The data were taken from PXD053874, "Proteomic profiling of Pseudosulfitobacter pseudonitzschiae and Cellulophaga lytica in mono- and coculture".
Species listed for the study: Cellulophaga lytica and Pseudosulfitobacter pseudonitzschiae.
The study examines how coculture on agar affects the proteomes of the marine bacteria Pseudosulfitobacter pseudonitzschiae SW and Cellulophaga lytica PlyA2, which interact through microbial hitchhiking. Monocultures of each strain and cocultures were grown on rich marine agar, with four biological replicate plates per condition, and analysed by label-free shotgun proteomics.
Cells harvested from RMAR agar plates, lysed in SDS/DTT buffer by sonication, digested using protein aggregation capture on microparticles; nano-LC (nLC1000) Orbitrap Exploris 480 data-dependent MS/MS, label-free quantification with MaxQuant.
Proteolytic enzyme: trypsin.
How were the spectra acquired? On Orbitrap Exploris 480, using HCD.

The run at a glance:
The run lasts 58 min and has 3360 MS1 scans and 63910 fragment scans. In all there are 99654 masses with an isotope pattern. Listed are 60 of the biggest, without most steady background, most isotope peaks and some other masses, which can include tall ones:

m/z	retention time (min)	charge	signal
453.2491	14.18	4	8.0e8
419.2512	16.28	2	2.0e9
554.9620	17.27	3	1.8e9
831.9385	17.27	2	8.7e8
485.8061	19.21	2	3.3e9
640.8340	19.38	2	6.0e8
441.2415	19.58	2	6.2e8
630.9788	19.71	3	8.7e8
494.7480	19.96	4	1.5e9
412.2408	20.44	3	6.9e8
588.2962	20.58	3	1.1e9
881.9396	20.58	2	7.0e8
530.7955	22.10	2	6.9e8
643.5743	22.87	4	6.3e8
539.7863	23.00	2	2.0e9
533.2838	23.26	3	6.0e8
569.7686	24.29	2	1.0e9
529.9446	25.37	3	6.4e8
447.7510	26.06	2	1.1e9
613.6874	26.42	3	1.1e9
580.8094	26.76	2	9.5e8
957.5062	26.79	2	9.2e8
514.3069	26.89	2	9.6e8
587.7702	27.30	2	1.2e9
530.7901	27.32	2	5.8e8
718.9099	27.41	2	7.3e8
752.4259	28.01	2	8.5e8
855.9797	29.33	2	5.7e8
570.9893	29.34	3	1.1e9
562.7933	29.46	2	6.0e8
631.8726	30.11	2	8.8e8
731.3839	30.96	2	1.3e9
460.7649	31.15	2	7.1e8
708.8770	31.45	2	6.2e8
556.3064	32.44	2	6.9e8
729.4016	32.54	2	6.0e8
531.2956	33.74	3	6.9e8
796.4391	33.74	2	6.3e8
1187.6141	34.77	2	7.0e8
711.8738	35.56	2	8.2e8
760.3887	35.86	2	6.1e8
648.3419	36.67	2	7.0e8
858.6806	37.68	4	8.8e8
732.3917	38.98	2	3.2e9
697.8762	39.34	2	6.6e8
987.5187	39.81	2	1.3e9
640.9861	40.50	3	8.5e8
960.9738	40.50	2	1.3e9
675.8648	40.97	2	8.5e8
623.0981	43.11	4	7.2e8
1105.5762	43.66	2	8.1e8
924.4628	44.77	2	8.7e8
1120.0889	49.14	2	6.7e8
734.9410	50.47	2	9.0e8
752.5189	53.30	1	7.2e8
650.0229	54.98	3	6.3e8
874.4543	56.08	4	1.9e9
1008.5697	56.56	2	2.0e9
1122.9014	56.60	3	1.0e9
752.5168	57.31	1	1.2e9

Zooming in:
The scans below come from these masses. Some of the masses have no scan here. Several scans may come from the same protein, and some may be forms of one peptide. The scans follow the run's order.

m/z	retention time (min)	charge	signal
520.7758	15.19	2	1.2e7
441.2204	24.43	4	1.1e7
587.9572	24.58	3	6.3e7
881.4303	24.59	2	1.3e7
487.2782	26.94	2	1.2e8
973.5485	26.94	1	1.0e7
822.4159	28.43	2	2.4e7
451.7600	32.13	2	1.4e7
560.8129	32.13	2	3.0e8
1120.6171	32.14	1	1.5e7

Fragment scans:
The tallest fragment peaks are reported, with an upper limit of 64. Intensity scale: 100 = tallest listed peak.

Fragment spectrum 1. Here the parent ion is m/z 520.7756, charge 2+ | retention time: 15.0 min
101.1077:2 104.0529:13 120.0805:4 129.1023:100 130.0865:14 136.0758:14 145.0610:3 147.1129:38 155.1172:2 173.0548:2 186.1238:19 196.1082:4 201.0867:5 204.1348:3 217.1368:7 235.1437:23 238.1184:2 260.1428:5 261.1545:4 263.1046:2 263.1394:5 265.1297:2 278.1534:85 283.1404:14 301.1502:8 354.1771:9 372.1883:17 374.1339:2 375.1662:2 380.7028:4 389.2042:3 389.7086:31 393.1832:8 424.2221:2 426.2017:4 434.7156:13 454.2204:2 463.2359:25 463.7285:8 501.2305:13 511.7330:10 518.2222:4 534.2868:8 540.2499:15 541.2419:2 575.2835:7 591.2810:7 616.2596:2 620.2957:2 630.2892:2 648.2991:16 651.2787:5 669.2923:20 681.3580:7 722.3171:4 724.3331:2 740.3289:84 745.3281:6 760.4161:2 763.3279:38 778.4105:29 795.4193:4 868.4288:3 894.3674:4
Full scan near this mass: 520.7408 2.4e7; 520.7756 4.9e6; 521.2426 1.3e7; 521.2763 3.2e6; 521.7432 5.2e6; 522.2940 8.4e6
Call: YVPFSKDGK (very high)
Protein: Uncharacterized protein (Celly_2575, F0RIP8)
Interpreted peaks: 101.1077 Imm-K; 120.0805 Imm-F; 129.1023 y1-H2O+; 130.0865 y1-NH3+; 136.0758 Imm-Y; 147.1129 y1+; 186.1238 y2-H2O+; 204.1348 y2+; 235.1437 a2+; 263.1394 b2+; 301.1502 y3-H2O+; 380.7028 y7-H2O++; 389.7086 y7++; 534.2868 y5+; 575.2835 int(PFSKD); 681.3580 y6+; 778.4105 y7+
Probable second peptide in the scan: DGKAEFDMK (2+, m/z 520.74): 173.0548 b2+; 278.1534 y2+; 372.1883 b4+; 393.1832 y3+; 501.2305 b5+; 540.2499 y4+; 648.2991 b6+; 669.2923 y5+; 740.3289 y6+; 763.3279 b7+; 868.4288 y7+; 894.3674 b8+

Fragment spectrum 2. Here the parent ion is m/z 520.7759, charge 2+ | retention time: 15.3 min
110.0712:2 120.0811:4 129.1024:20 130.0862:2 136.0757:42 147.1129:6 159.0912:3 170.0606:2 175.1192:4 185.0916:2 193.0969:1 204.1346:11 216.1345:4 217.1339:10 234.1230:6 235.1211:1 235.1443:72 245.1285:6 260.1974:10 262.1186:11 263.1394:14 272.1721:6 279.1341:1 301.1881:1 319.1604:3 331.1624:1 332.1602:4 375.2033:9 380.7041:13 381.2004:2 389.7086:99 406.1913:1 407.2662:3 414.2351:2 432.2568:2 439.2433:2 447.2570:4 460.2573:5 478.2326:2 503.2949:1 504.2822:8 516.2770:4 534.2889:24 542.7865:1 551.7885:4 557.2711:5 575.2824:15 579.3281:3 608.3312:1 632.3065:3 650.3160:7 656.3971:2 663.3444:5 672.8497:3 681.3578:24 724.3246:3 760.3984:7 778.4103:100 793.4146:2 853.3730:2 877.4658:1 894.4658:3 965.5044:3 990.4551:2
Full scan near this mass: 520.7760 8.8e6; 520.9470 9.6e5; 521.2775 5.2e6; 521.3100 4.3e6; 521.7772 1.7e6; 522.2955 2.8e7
Same precursor as scan 1 and at about the same time. The peaks in common include scan 1's b2+, y1+, y2+, y5+, y6+, y7+ and y7++.
Call: YVPFSKDGK (very high)
Protein: Uncharacterized protein (Celly_2575, F0RIP8)
Interpreted peaks: 120.0811 Imm-F; 129.1024 y1-H2O+; 130.0862 y1-NH3+; 136.0757 Imm-Y; 147.1129 y1+; 204.1346 y2+; 216.1345 int(SK); 235.1443 a2+; 245.1285 b2-H2O+; 263.1394 b2+; 319.1604 y3+; 331.1624 int(SKD); 332.1602 int(PFS); 380.7041 y7-H2O++; 389.7086 y7++; 439.2433 y8++; 447.2570 y4+; 460.2573 int(PFSK); 478.2326 int(FSKD); 516.2770 y5-H2O+; 534.2889 y5+; 575.2824 int(PFSKD); 632.3065 int(PFSKDG); 663.3444 y6-H2O+; 681.3578 y6+; 760.3984 y7-H2O+; 778.4103 y7+

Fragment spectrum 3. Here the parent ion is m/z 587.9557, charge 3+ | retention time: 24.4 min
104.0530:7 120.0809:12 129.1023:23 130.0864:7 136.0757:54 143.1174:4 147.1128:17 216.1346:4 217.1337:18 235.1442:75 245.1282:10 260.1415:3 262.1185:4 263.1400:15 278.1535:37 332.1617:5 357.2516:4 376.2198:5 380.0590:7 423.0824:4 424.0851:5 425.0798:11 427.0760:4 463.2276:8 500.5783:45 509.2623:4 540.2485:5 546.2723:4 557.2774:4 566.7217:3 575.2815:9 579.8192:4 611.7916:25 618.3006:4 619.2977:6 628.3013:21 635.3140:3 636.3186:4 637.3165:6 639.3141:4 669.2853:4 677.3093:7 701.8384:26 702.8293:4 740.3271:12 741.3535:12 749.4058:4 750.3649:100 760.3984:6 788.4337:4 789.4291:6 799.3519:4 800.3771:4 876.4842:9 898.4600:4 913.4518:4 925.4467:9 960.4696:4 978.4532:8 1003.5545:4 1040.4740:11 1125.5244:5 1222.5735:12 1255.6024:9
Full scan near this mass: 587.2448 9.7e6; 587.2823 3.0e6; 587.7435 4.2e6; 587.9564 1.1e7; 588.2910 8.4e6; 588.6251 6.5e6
Against scan 2, this peptide measures about 721.31 Da heavier. The peaks in common include that scan's b2+ and y1+. Shifted by that mass, divided by the ion's charge: scan 2's y2+ to 925.4467 (y8+ here), y3+ to 1040.4740 (y9+ here), y5+ to 1255.6024 (y11+ here), y7++ to 750.3649 (y13++ here).
Call: YVPFSKDGKAEFDMK (very high)
Protein: Uncharacterized protein (Celly_2575, F0RIP8)
Interpreted peaks: 104.0530 Imm-M; 120.0809 Imm-F; 129.1023 y1-H2O+; 130.0864 y1-NH3+; 136.0757 Imm-Y; 147.1128 y1+; 216.1346 int(SK); 235.1442 a2+; 245.1282 b2-H2O+; 260.1415 y2-H2O+; 262.1185 y4-NH3++; 263.1400 b2+; 278.1535 y2+; 332.1617 int(PFS); 463.2276 y8++; 500.5783 y13+++; 540.2485 y4+; 575.2815 int(PFSKD); 619.2977 y11-H2O++; 628.3013 y11++; 669.2853 y5+; 701.8384 y12++; 740.3271 y6+; 741.3535 y13-H2O++; 750.3649 y13++; 925.4467 y8+; 1040.4740 y9+; 1255.6024 y11+

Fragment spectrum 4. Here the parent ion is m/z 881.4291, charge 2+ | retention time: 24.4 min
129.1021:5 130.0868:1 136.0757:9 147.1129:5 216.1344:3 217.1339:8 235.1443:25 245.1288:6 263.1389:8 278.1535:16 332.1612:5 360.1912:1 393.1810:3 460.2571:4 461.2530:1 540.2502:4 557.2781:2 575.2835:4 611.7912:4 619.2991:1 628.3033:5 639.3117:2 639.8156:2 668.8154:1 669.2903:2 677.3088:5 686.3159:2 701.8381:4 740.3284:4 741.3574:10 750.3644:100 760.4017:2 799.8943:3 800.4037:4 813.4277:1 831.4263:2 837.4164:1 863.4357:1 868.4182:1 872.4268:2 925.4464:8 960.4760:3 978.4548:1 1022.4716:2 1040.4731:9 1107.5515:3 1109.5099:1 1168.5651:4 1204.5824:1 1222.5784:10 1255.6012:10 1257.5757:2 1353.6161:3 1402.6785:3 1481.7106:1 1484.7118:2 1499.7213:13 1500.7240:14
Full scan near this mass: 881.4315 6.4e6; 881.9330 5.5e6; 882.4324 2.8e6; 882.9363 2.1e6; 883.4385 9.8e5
Same neutral mass as scan 3, at another charge and at about the same time. The peaks in common include that scan's y5+, y6+, y8+, y9+, y11+, y11++, y12++ and y13++.
Call: YVPFSKDGKAEFDMK (very high)
Protein: Uncharacterized protein (Celly_2575, F0RIP8)
Interpreted peaks: 129.1021 y1-H2O+; 130.0868 y1-NH3+; 136.0757 Imm-Y; 147.1129 y1+; 216.1344 int(SK); 235.1443 a2+; 245.1288 b2-H2O+; 263.1389 b2+; 278.1535 y2+; 332.1612 int(PFS); 360.1912 b3+; 393.1810 y3+; 460.2571 int(PFSK); 540.2502 y4+; 575.2835 int(PFSKD); 619.2991 y11-H2O++; 628.3033 y11++; 669.2903 y5+; 701.8381 y12++; 740.3284 y6+; 741.3574 y13-H2O++; 750.3644 y13++; 799.8943 y14++; 837.4164 b7+; 868.4182 y7+; 872.4268 precursor-H2O++; 925.4464 y8+; 1022.4716 y9-H2O+; 1040.4731 y9+; 1168.5651 y10+; 1255.6012 y11+; 1402.6785 y12+; 1481.7106 y13-H2O+; 1484.7118 b13+; 1499.7213 y13+; 1500.7240 y13+ iso1

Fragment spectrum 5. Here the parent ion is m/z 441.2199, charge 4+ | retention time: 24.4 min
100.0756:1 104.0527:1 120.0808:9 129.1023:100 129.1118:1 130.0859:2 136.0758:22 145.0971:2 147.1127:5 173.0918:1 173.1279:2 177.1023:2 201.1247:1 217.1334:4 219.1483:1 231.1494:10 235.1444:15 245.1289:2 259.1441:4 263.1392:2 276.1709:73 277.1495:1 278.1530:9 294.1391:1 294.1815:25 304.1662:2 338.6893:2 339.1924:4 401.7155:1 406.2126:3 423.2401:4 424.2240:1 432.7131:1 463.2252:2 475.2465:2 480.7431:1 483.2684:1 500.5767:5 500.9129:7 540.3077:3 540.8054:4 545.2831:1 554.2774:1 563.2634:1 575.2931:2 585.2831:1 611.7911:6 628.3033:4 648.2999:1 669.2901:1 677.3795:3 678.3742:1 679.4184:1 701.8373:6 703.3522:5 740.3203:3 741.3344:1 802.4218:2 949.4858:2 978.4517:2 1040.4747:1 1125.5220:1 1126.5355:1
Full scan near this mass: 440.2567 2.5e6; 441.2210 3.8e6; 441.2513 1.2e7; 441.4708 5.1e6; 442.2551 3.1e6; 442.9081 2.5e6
Same neutral mass as scan 3, in a different charge state and at about the same time. The peaks in common include that scan's y1+, y2+, y5+, y8++, y9+, y11++, y12++ and y13+++.
Call: YVPFSKDGKAEFDMK (very high)
Protein: Uncharacterized protein (Celly_2575, F0RIP8)
Interpreted peaks: 104.0527 Imm-M; 120.0808 Imm-F; 129.1023 y1-H2O+; 130.0859 y1-NH3+; 136.0758 Imm-Y; 147.1127 y1+; 235.1444 a2+; 245.1289 b2-H2O+; 263.1392 b2+; 278.1530 y2+; 463.2252 y8++; 500.5767 y13+++; 500.9129 y13+++ iso1; 628.3033 y11++; 669.2901 y5+; 701.8373 y12++; 1040.4747 y9+

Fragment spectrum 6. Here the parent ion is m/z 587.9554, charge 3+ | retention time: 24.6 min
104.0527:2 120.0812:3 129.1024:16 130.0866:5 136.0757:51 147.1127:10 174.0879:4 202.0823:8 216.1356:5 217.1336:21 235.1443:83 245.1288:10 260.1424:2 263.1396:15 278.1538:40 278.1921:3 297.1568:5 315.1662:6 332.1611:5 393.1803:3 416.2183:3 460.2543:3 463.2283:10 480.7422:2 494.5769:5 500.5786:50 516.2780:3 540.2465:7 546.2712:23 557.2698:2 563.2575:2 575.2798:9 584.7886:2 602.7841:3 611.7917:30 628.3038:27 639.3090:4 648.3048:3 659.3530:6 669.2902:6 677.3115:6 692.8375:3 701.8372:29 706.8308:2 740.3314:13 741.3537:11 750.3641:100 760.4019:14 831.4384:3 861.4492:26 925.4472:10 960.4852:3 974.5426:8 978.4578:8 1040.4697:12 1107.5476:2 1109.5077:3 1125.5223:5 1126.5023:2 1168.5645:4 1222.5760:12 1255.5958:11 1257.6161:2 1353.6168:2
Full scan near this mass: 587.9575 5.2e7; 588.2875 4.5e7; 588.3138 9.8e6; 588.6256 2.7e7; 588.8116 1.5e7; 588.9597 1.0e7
The same neutral mass as scan 4, at another charge and at about the same time. Recurring here: that scan's y6+, y8+, y9+, y10+, y11+, y11++, y12++ and y13++.
Call: YVPFSKDGKAEFDMK (very high)
Protein: Uncharacterized protein (Celly_2575, F0RIP8)
Interpreted peaks: 104.0527 Imm-M; 120.0812 Imm-F; 129.1024 y1-H2O+; 130.0866 y1-NH3+; 136.0757 Imm-Y; 147.1127 y1+; 216.1356 int(SK); 235.1443 a2+; 245.1288 b2-H2O+; 260.1424 y2-H2O+; 263.1396 b2+; 278.1538 y2+; 332.1611 int(PFS); 393.1803 y3+; 460.2543 int(PFSK); 463.2283 y8++; 500.5786 y13+++; 540.2465 y4+; 575.2798 int(PFSKD); 584.7886 y10++; 628.3038 y11++; 669.2902 y5+; 692.8375 y12-H2O++; 701.8372 y12++; 740.3314 y6+; 741.3537 y13-H2O++; 750.3641 y13++; 925.4472 y8+; 1040.4697 y9+; 1168.5645 y10+; 1255.5958 y11+
Probable second peptide in the scan: NSLTTLPMGGGK (2+, m/z 588.31): 202.0823 b2+; 315.1662 b3+; 546.2712 y6+; 659.3530 y7+; 760.4019 y8+; 861.4492 y9+

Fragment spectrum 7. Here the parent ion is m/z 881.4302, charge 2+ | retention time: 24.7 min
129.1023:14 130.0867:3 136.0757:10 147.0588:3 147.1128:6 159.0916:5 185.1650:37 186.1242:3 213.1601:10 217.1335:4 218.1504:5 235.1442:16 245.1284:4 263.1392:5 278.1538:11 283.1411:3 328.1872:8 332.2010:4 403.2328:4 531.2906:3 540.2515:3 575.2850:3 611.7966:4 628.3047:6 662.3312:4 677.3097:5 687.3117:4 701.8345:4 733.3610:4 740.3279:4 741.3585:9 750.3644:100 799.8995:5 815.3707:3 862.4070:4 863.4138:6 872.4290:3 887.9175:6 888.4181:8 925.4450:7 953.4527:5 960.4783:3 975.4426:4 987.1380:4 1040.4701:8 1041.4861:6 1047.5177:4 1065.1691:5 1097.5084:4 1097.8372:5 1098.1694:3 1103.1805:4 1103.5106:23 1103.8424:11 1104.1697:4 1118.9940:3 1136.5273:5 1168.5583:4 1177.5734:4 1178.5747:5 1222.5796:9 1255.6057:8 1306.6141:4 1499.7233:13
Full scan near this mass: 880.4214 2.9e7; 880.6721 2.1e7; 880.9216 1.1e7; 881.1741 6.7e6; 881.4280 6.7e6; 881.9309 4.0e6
The same neutral mass as scan 3, at another charge and at about the same time. Shared peaks include that scan's y4+, y6+, y8+, y9+, y11+, y11++, y12++ and y13++.
Call: YVPFSKDGKAEFDMK (very high)
Protein: Uncharacterized protein (Celly_2575, F0RIP8)
Interpreted peaks: 129.1023 y1-H2O+; 130.0867 y1-NH3+; 136.0757 Imm-Y; 147.1128 y1+; 186.1242 int(GK); 235.1442 a2+; 245.1284 b2-H2O+; 263.1392 b2+; 278.1538 y2+; 332.2010 a3+; 540.2515 y4+; 575.2850 int(PFSKD); 628.3047 y11++; 701.8345 y12++; 740.3279 y6+; 741.3585 y13-H2O++; 750.3644 y13++; 799.8995 y14++; 872.4290 precursor-H2O++; 925.4450 y8+; 1040.4701 y9+; 1168.5583 y10+; 1255.6057 y11+; 1499.7233 y13+

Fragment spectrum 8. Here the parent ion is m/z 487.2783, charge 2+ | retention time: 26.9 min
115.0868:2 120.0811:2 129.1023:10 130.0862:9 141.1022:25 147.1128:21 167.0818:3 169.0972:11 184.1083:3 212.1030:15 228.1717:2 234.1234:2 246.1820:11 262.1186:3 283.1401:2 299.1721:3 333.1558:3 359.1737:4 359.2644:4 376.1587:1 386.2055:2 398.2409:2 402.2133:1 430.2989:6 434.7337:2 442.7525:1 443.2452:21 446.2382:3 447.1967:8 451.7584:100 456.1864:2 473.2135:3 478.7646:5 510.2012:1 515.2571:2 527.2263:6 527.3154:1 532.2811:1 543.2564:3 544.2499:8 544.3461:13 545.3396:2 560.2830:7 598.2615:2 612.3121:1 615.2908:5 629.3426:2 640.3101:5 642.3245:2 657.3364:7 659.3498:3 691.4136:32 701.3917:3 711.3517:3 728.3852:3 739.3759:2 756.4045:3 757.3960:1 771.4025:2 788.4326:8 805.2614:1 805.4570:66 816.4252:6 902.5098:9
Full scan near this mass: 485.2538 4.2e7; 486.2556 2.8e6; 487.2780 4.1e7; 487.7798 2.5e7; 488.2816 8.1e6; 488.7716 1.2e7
Call: APNFNALVK (very high)
Protein: Uncharacterized protein (Celly_2575, F0RIP8)
Interpreted peaks: 120.0811 Imm-F; 129.1023 y1-H2O+; 130.0862 y1-NH3+; 141.1022 a2+; 147.1128 y1+; 169.0972 b2+; 184.1083 int(PN-CO); 212.1030 int(PN); 228.1717 y2-H2O+; 234.1234 int(NF-CO); 246.1820 y2+; 262.1186 int(NF); 283.1401 b3+; 299.1721 int(NAL); 333.1558 int(FNA); 359.1737 int(PNF); 359.2644 y3+; 376.1587 int(NFN); 398.2409 int(NALV); 430.2989 y4+; 443.2452 y8-NH3++; 446.2382 int(FNAL); 447.1967 int(NFNA); 451.7584 y8++; 473.2135 int(PNFN); 478.7646 precursor-NH3++; 527.2263 b5-NH3+; 527.3154 y5-NH3+; 544.2499 b5+; 544.3461 y5+; 598.2615 b6-NH3+; 615.2908 b6+; 657.3364 int(PNFNAL); 691.4136 y6+; 711.3517 b7-NH3+; 788.4326 y7-NH3+; 805.4570 y7+; 902.5098 y8+

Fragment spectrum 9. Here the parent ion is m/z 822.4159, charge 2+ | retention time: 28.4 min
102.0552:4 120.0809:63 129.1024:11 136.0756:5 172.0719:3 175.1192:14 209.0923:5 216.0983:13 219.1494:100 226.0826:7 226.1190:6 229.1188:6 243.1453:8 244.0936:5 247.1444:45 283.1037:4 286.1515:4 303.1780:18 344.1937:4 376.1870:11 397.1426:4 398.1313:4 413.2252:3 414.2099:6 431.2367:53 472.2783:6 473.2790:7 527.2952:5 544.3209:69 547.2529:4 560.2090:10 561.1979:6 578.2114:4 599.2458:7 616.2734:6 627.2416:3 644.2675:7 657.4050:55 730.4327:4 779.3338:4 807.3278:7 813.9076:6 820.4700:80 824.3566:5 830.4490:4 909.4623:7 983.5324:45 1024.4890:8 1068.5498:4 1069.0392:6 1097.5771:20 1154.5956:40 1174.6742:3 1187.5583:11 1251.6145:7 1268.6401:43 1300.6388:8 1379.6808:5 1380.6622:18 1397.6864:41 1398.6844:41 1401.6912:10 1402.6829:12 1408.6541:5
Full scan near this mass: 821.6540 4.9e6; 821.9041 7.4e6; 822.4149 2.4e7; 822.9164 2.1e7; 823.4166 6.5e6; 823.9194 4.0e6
Call: FVENGNYYIIQQR (very high)
Protein: Uncharacterized protein (Celly_2575, F0RIP8)
Interpreted peaks: 102.0552 Imm-E; 120.0809 Imm-F; 136.0756 Imm-Y; 172.0719 int(NG); 175.1192 y1+; 216.0983 int(EN-CO); 219.1494 a2+; 226.0826 int(EN-H2O); 229.1188 int(VE); 244.0936 int(EN); 247.1444 b2+; 286.1515 y2-NH3+; 303.1780 y2+; 376.1870 b3+; 413.2252 y3-H2O+; 414.2099 y3-NH3+; 431.2367 y3+; 527.2952 y4-NH3+; 544.3209 y4+; 547.2529 b5+; 644.2675 b6-NH3+; 657.4050 y5+; 807.3278 b7-NH3+; 813.9076 precursor-NH3++; 820.4700 y6+; 824.3566 b7+; 983.5324 y7+; 1097.5771 y8+; 1154.5956 y9+; 1251.6145 y10-NH3+; 1268.6401 y10+; 1379.6808 y11-H2O+; 1380.6622 y11-NH3+; 1397.6864 y11+; 1398.6844 y11+ iso1

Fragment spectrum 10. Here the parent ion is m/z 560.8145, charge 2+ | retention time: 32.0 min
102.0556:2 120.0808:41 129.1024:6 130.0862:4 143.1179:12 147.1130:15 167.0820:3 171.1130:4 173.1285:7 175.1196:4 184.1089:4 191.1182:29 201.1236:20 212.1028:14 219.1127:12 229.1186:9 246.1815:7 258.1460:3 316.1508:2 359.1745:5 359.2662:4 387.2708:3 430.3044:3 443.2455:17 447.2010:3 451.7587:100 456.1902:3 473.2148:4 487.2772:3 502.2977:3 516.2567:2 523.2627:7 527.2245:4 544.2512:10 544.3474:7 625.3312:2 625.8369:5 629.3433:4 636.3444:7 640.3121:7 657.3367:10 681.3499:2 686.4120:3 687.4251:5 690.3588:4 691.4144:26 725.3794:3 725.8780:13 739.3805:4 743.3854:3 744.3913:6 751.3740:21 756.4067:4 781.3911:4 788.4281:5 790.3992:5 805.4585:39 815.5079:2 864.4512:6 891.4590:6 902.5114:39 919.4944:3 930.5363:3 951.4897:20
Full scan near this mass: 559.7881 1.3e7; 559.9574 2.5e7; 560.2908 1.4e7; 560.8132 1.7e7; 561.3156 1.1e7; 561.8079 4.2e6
Relative to scan 8, this peptide measures about 147.07 Da heavier. The peaks in common include that scan's y2+, y3+, y4+, y5+, y6+, y7+, y8+ and y8++.
Call: FAPNFNALVK (very high)
Protein: Uncharacterized protein (Celly_2575, F0RIP8)
Interpreted peaks: 120.0808 Imm-F; 129.1024 y1-H2O+; 130.0862 y1-NH3+; 147.1130 y1+; 184.1089 int(PN-CO); 191.1182 a2+; 212.1028 int(PN); 219.1127 b2+; 246.1815 y2+; 359.1745 int(PNF); 359.2662 y3+; 430.3044 y4+; 443.2455 y8-NH3++; 447.2010 int(NFNA); 451.7587 y8++; 473.2148 int(PNFN); 487.2772 y9++; 544.2512 int(PNFNA); 544.3474 y5+; 657.3367 int(PNFNAL); 691.4144 y6+; 788.4281 y7-NH3+; 805.4585 y7+; 902.5114 y8+

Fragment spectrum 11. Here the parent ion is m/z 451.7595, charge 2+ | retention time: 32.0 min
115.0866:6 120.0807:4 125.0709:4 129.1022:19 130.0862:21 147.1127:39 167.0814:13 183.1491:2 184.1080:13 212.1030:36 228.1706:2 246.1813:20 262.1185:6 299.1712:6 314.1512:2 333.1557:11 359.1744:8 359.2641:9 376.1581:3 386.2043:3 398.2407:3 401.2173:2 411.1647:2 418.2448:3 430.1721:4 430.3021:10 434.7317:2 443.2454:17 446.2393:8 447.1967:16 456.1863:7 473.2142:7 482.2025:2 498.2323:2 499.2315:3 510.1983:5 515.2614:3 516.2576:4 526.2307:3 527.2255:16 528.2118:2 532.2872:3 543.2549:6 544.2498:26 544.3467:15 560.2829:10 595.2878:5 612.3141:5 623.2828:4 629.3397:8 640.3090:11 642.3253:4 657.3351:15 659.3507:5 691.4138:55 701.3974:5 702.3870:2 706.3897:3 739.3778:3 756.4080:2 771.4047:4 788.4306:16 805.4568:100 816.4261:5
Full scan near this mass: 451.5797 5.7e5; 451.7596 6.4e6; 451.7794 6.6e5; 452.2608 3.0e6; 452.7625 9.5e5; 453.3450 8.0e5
Against scan 8, the neutral mass is about 71.04 Da lighter. Recurring here: that scan's y1+, y2+, y3+, y4+, y5+, y6+ and y7+. Shifted by that mass: scan 8's b3+ to 212.1030 (b2+ here), b5+ to 473.2142 (b4+ here), b6+ to 544.2498 (b5+ here).
Call: PNFNALVK (very high)
Protein: Uncharacterized protein (Celly_2575, F0RIP8)
Interpreted peaks: 120.0807 Imm-F; 129.1022 y1-H2O+; 130.0862 y1-NH3+; 147.1127 y1+; 184.1080 a2+; 212.1030 b2+; 228.1706 y2-H2O+; 246.1813 y2+; 262.1185 int(NF); 299.1712 int(NAL); 333.1557 int(FNA); 359.1744 b3+; 359.2641 y3+; 398.2407 int(NALV); 430.3021 y4+; 443.2454 precursor-NH3++; 446.2393 int(FNAL); 447.1967 int(NFNA); 456.1863 b4-NH3+; 473.2142 b4+; 516.2576 a5+; 527.2255 b5-NH3+; 544.2498 b5+; 544.3467 y5+; 629.3397 a6+; 640.3090 b6-NH3+; 657.3351 b6+; 691.4138 y6+; 739.3778 b7-NH3+; 756.4080 b7+; 788.4306 y7-NH3+; 805.4568 y7+

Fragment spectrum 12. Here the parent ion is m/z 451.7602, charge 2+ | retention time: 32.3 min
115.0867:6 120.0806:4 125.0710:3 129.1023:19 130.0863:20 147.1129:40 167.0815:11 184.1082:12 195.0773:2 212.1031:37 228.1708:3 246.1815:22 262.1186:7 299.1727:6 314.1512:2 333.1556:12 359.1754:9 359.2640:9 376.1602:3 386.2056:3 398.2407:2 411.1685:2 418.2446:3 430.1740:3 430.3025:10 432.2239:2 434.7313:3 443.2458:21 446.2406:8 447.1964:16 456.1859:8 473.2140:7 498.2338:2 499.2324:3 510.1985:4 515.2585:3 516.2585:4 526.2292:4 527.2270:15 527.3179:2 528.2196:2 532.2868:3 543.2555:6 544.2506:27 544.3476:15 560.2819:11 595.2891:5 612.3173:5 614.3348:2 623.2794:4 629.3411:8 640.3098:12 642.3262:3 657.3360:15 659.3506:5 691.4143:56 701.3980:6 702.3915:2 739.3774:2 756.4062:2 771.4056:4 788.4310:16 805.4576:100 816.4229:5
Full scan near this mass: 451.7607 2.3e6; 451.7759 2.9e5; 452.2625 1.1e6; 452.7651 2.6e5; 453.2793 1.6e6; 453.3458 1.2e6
Same precursor as scan 11 and at about the same time. The peaks in common include that scan's b7+, y1+, y2+, y3+, y4+, y5+, y6+ and y7+.
Call: PNFNALVK (very high)
Protein: Uncharacterized protein (Celly_2575, F0RIP8)
Interpreted peaks: 120.0806 Imm-F; 129.1023 y1-H2O+; 130.0863 y1-NH3+; 147.1129 y1+; 184.1082 a2+; 195.0773 b2-NH3+; 212.1031 b2+; 228.1708 y2-H2O+; 246.1815 y2+; 262.1186 int(NF); 299.1727 int(NAL); 333.1556 int(FNA); 359.1754 b3+; 359.2640 y3+; 376.1602 int(NFN); 398.2407 int(NALV); 430.3025 y4+; 443.2458 precursor-NH3++; 446.2406 int(FNAL); 447.1964 int(NFNA); 456.1859 b4-NH3+; 473.2140 b4+; 516.2585 a5+; 527.2270 b5-NH3+; 527.3179 y5-NH3+; 544.2506 b5+; 544.3476 y5+; 629.3411 a6+; 640.3098 b6-NH3+; 657.3360 b6+; 691.4143 y6+; 739.3774 b7-NH3+; 756.4062 b7+; 788.4310 y7-NH3+; 805.4576 y7+

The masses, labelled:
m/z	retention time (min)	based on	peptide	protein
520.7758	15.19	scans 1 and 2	YVPFSKDGK	Uncharacterized protein (F0RIP8)
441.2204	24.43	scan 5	YVPFSKDGKAEFDMK	Uncharacterized protein (F0RIP8)
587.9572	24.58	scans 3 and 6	YVPFSKDGKAEFDMK	Uncharacterized protein (F0RIP8)
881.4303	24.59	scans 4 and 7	YVPFSKDGKAEFDMK	Uncharacterized protein (F0RIP8)
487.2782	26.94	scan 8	APNFNALVK	Uncharacterized protein (F0RIP8)
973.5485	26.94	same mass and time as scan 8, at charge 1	APNFNALVK	Uncharacterized protein (F0RIP8)
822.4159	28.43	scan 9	FVENGNYYIIQQR	Uncharacterized protein (F0RIP8)
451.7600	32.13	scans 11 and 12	PNFNALVK	Uncharacterized protein (F0RIP8)
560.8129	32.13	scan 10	FAPNFNALVK	Uncharacterized protein (F0RIP8)
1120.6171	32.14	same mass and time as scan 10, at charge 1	FAPNFNALVK	Uncharacterized protein (F0RIP8)

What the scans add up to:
- Scans 1, 2, 3, 4, 5, 6, 7, 8, 9, 10, 11 and 12: 6 peptides of Uncharacterized protein (Celly_2575, F0RIP8). These scans cover residues 62-84 and 130-144 of its 217 residues.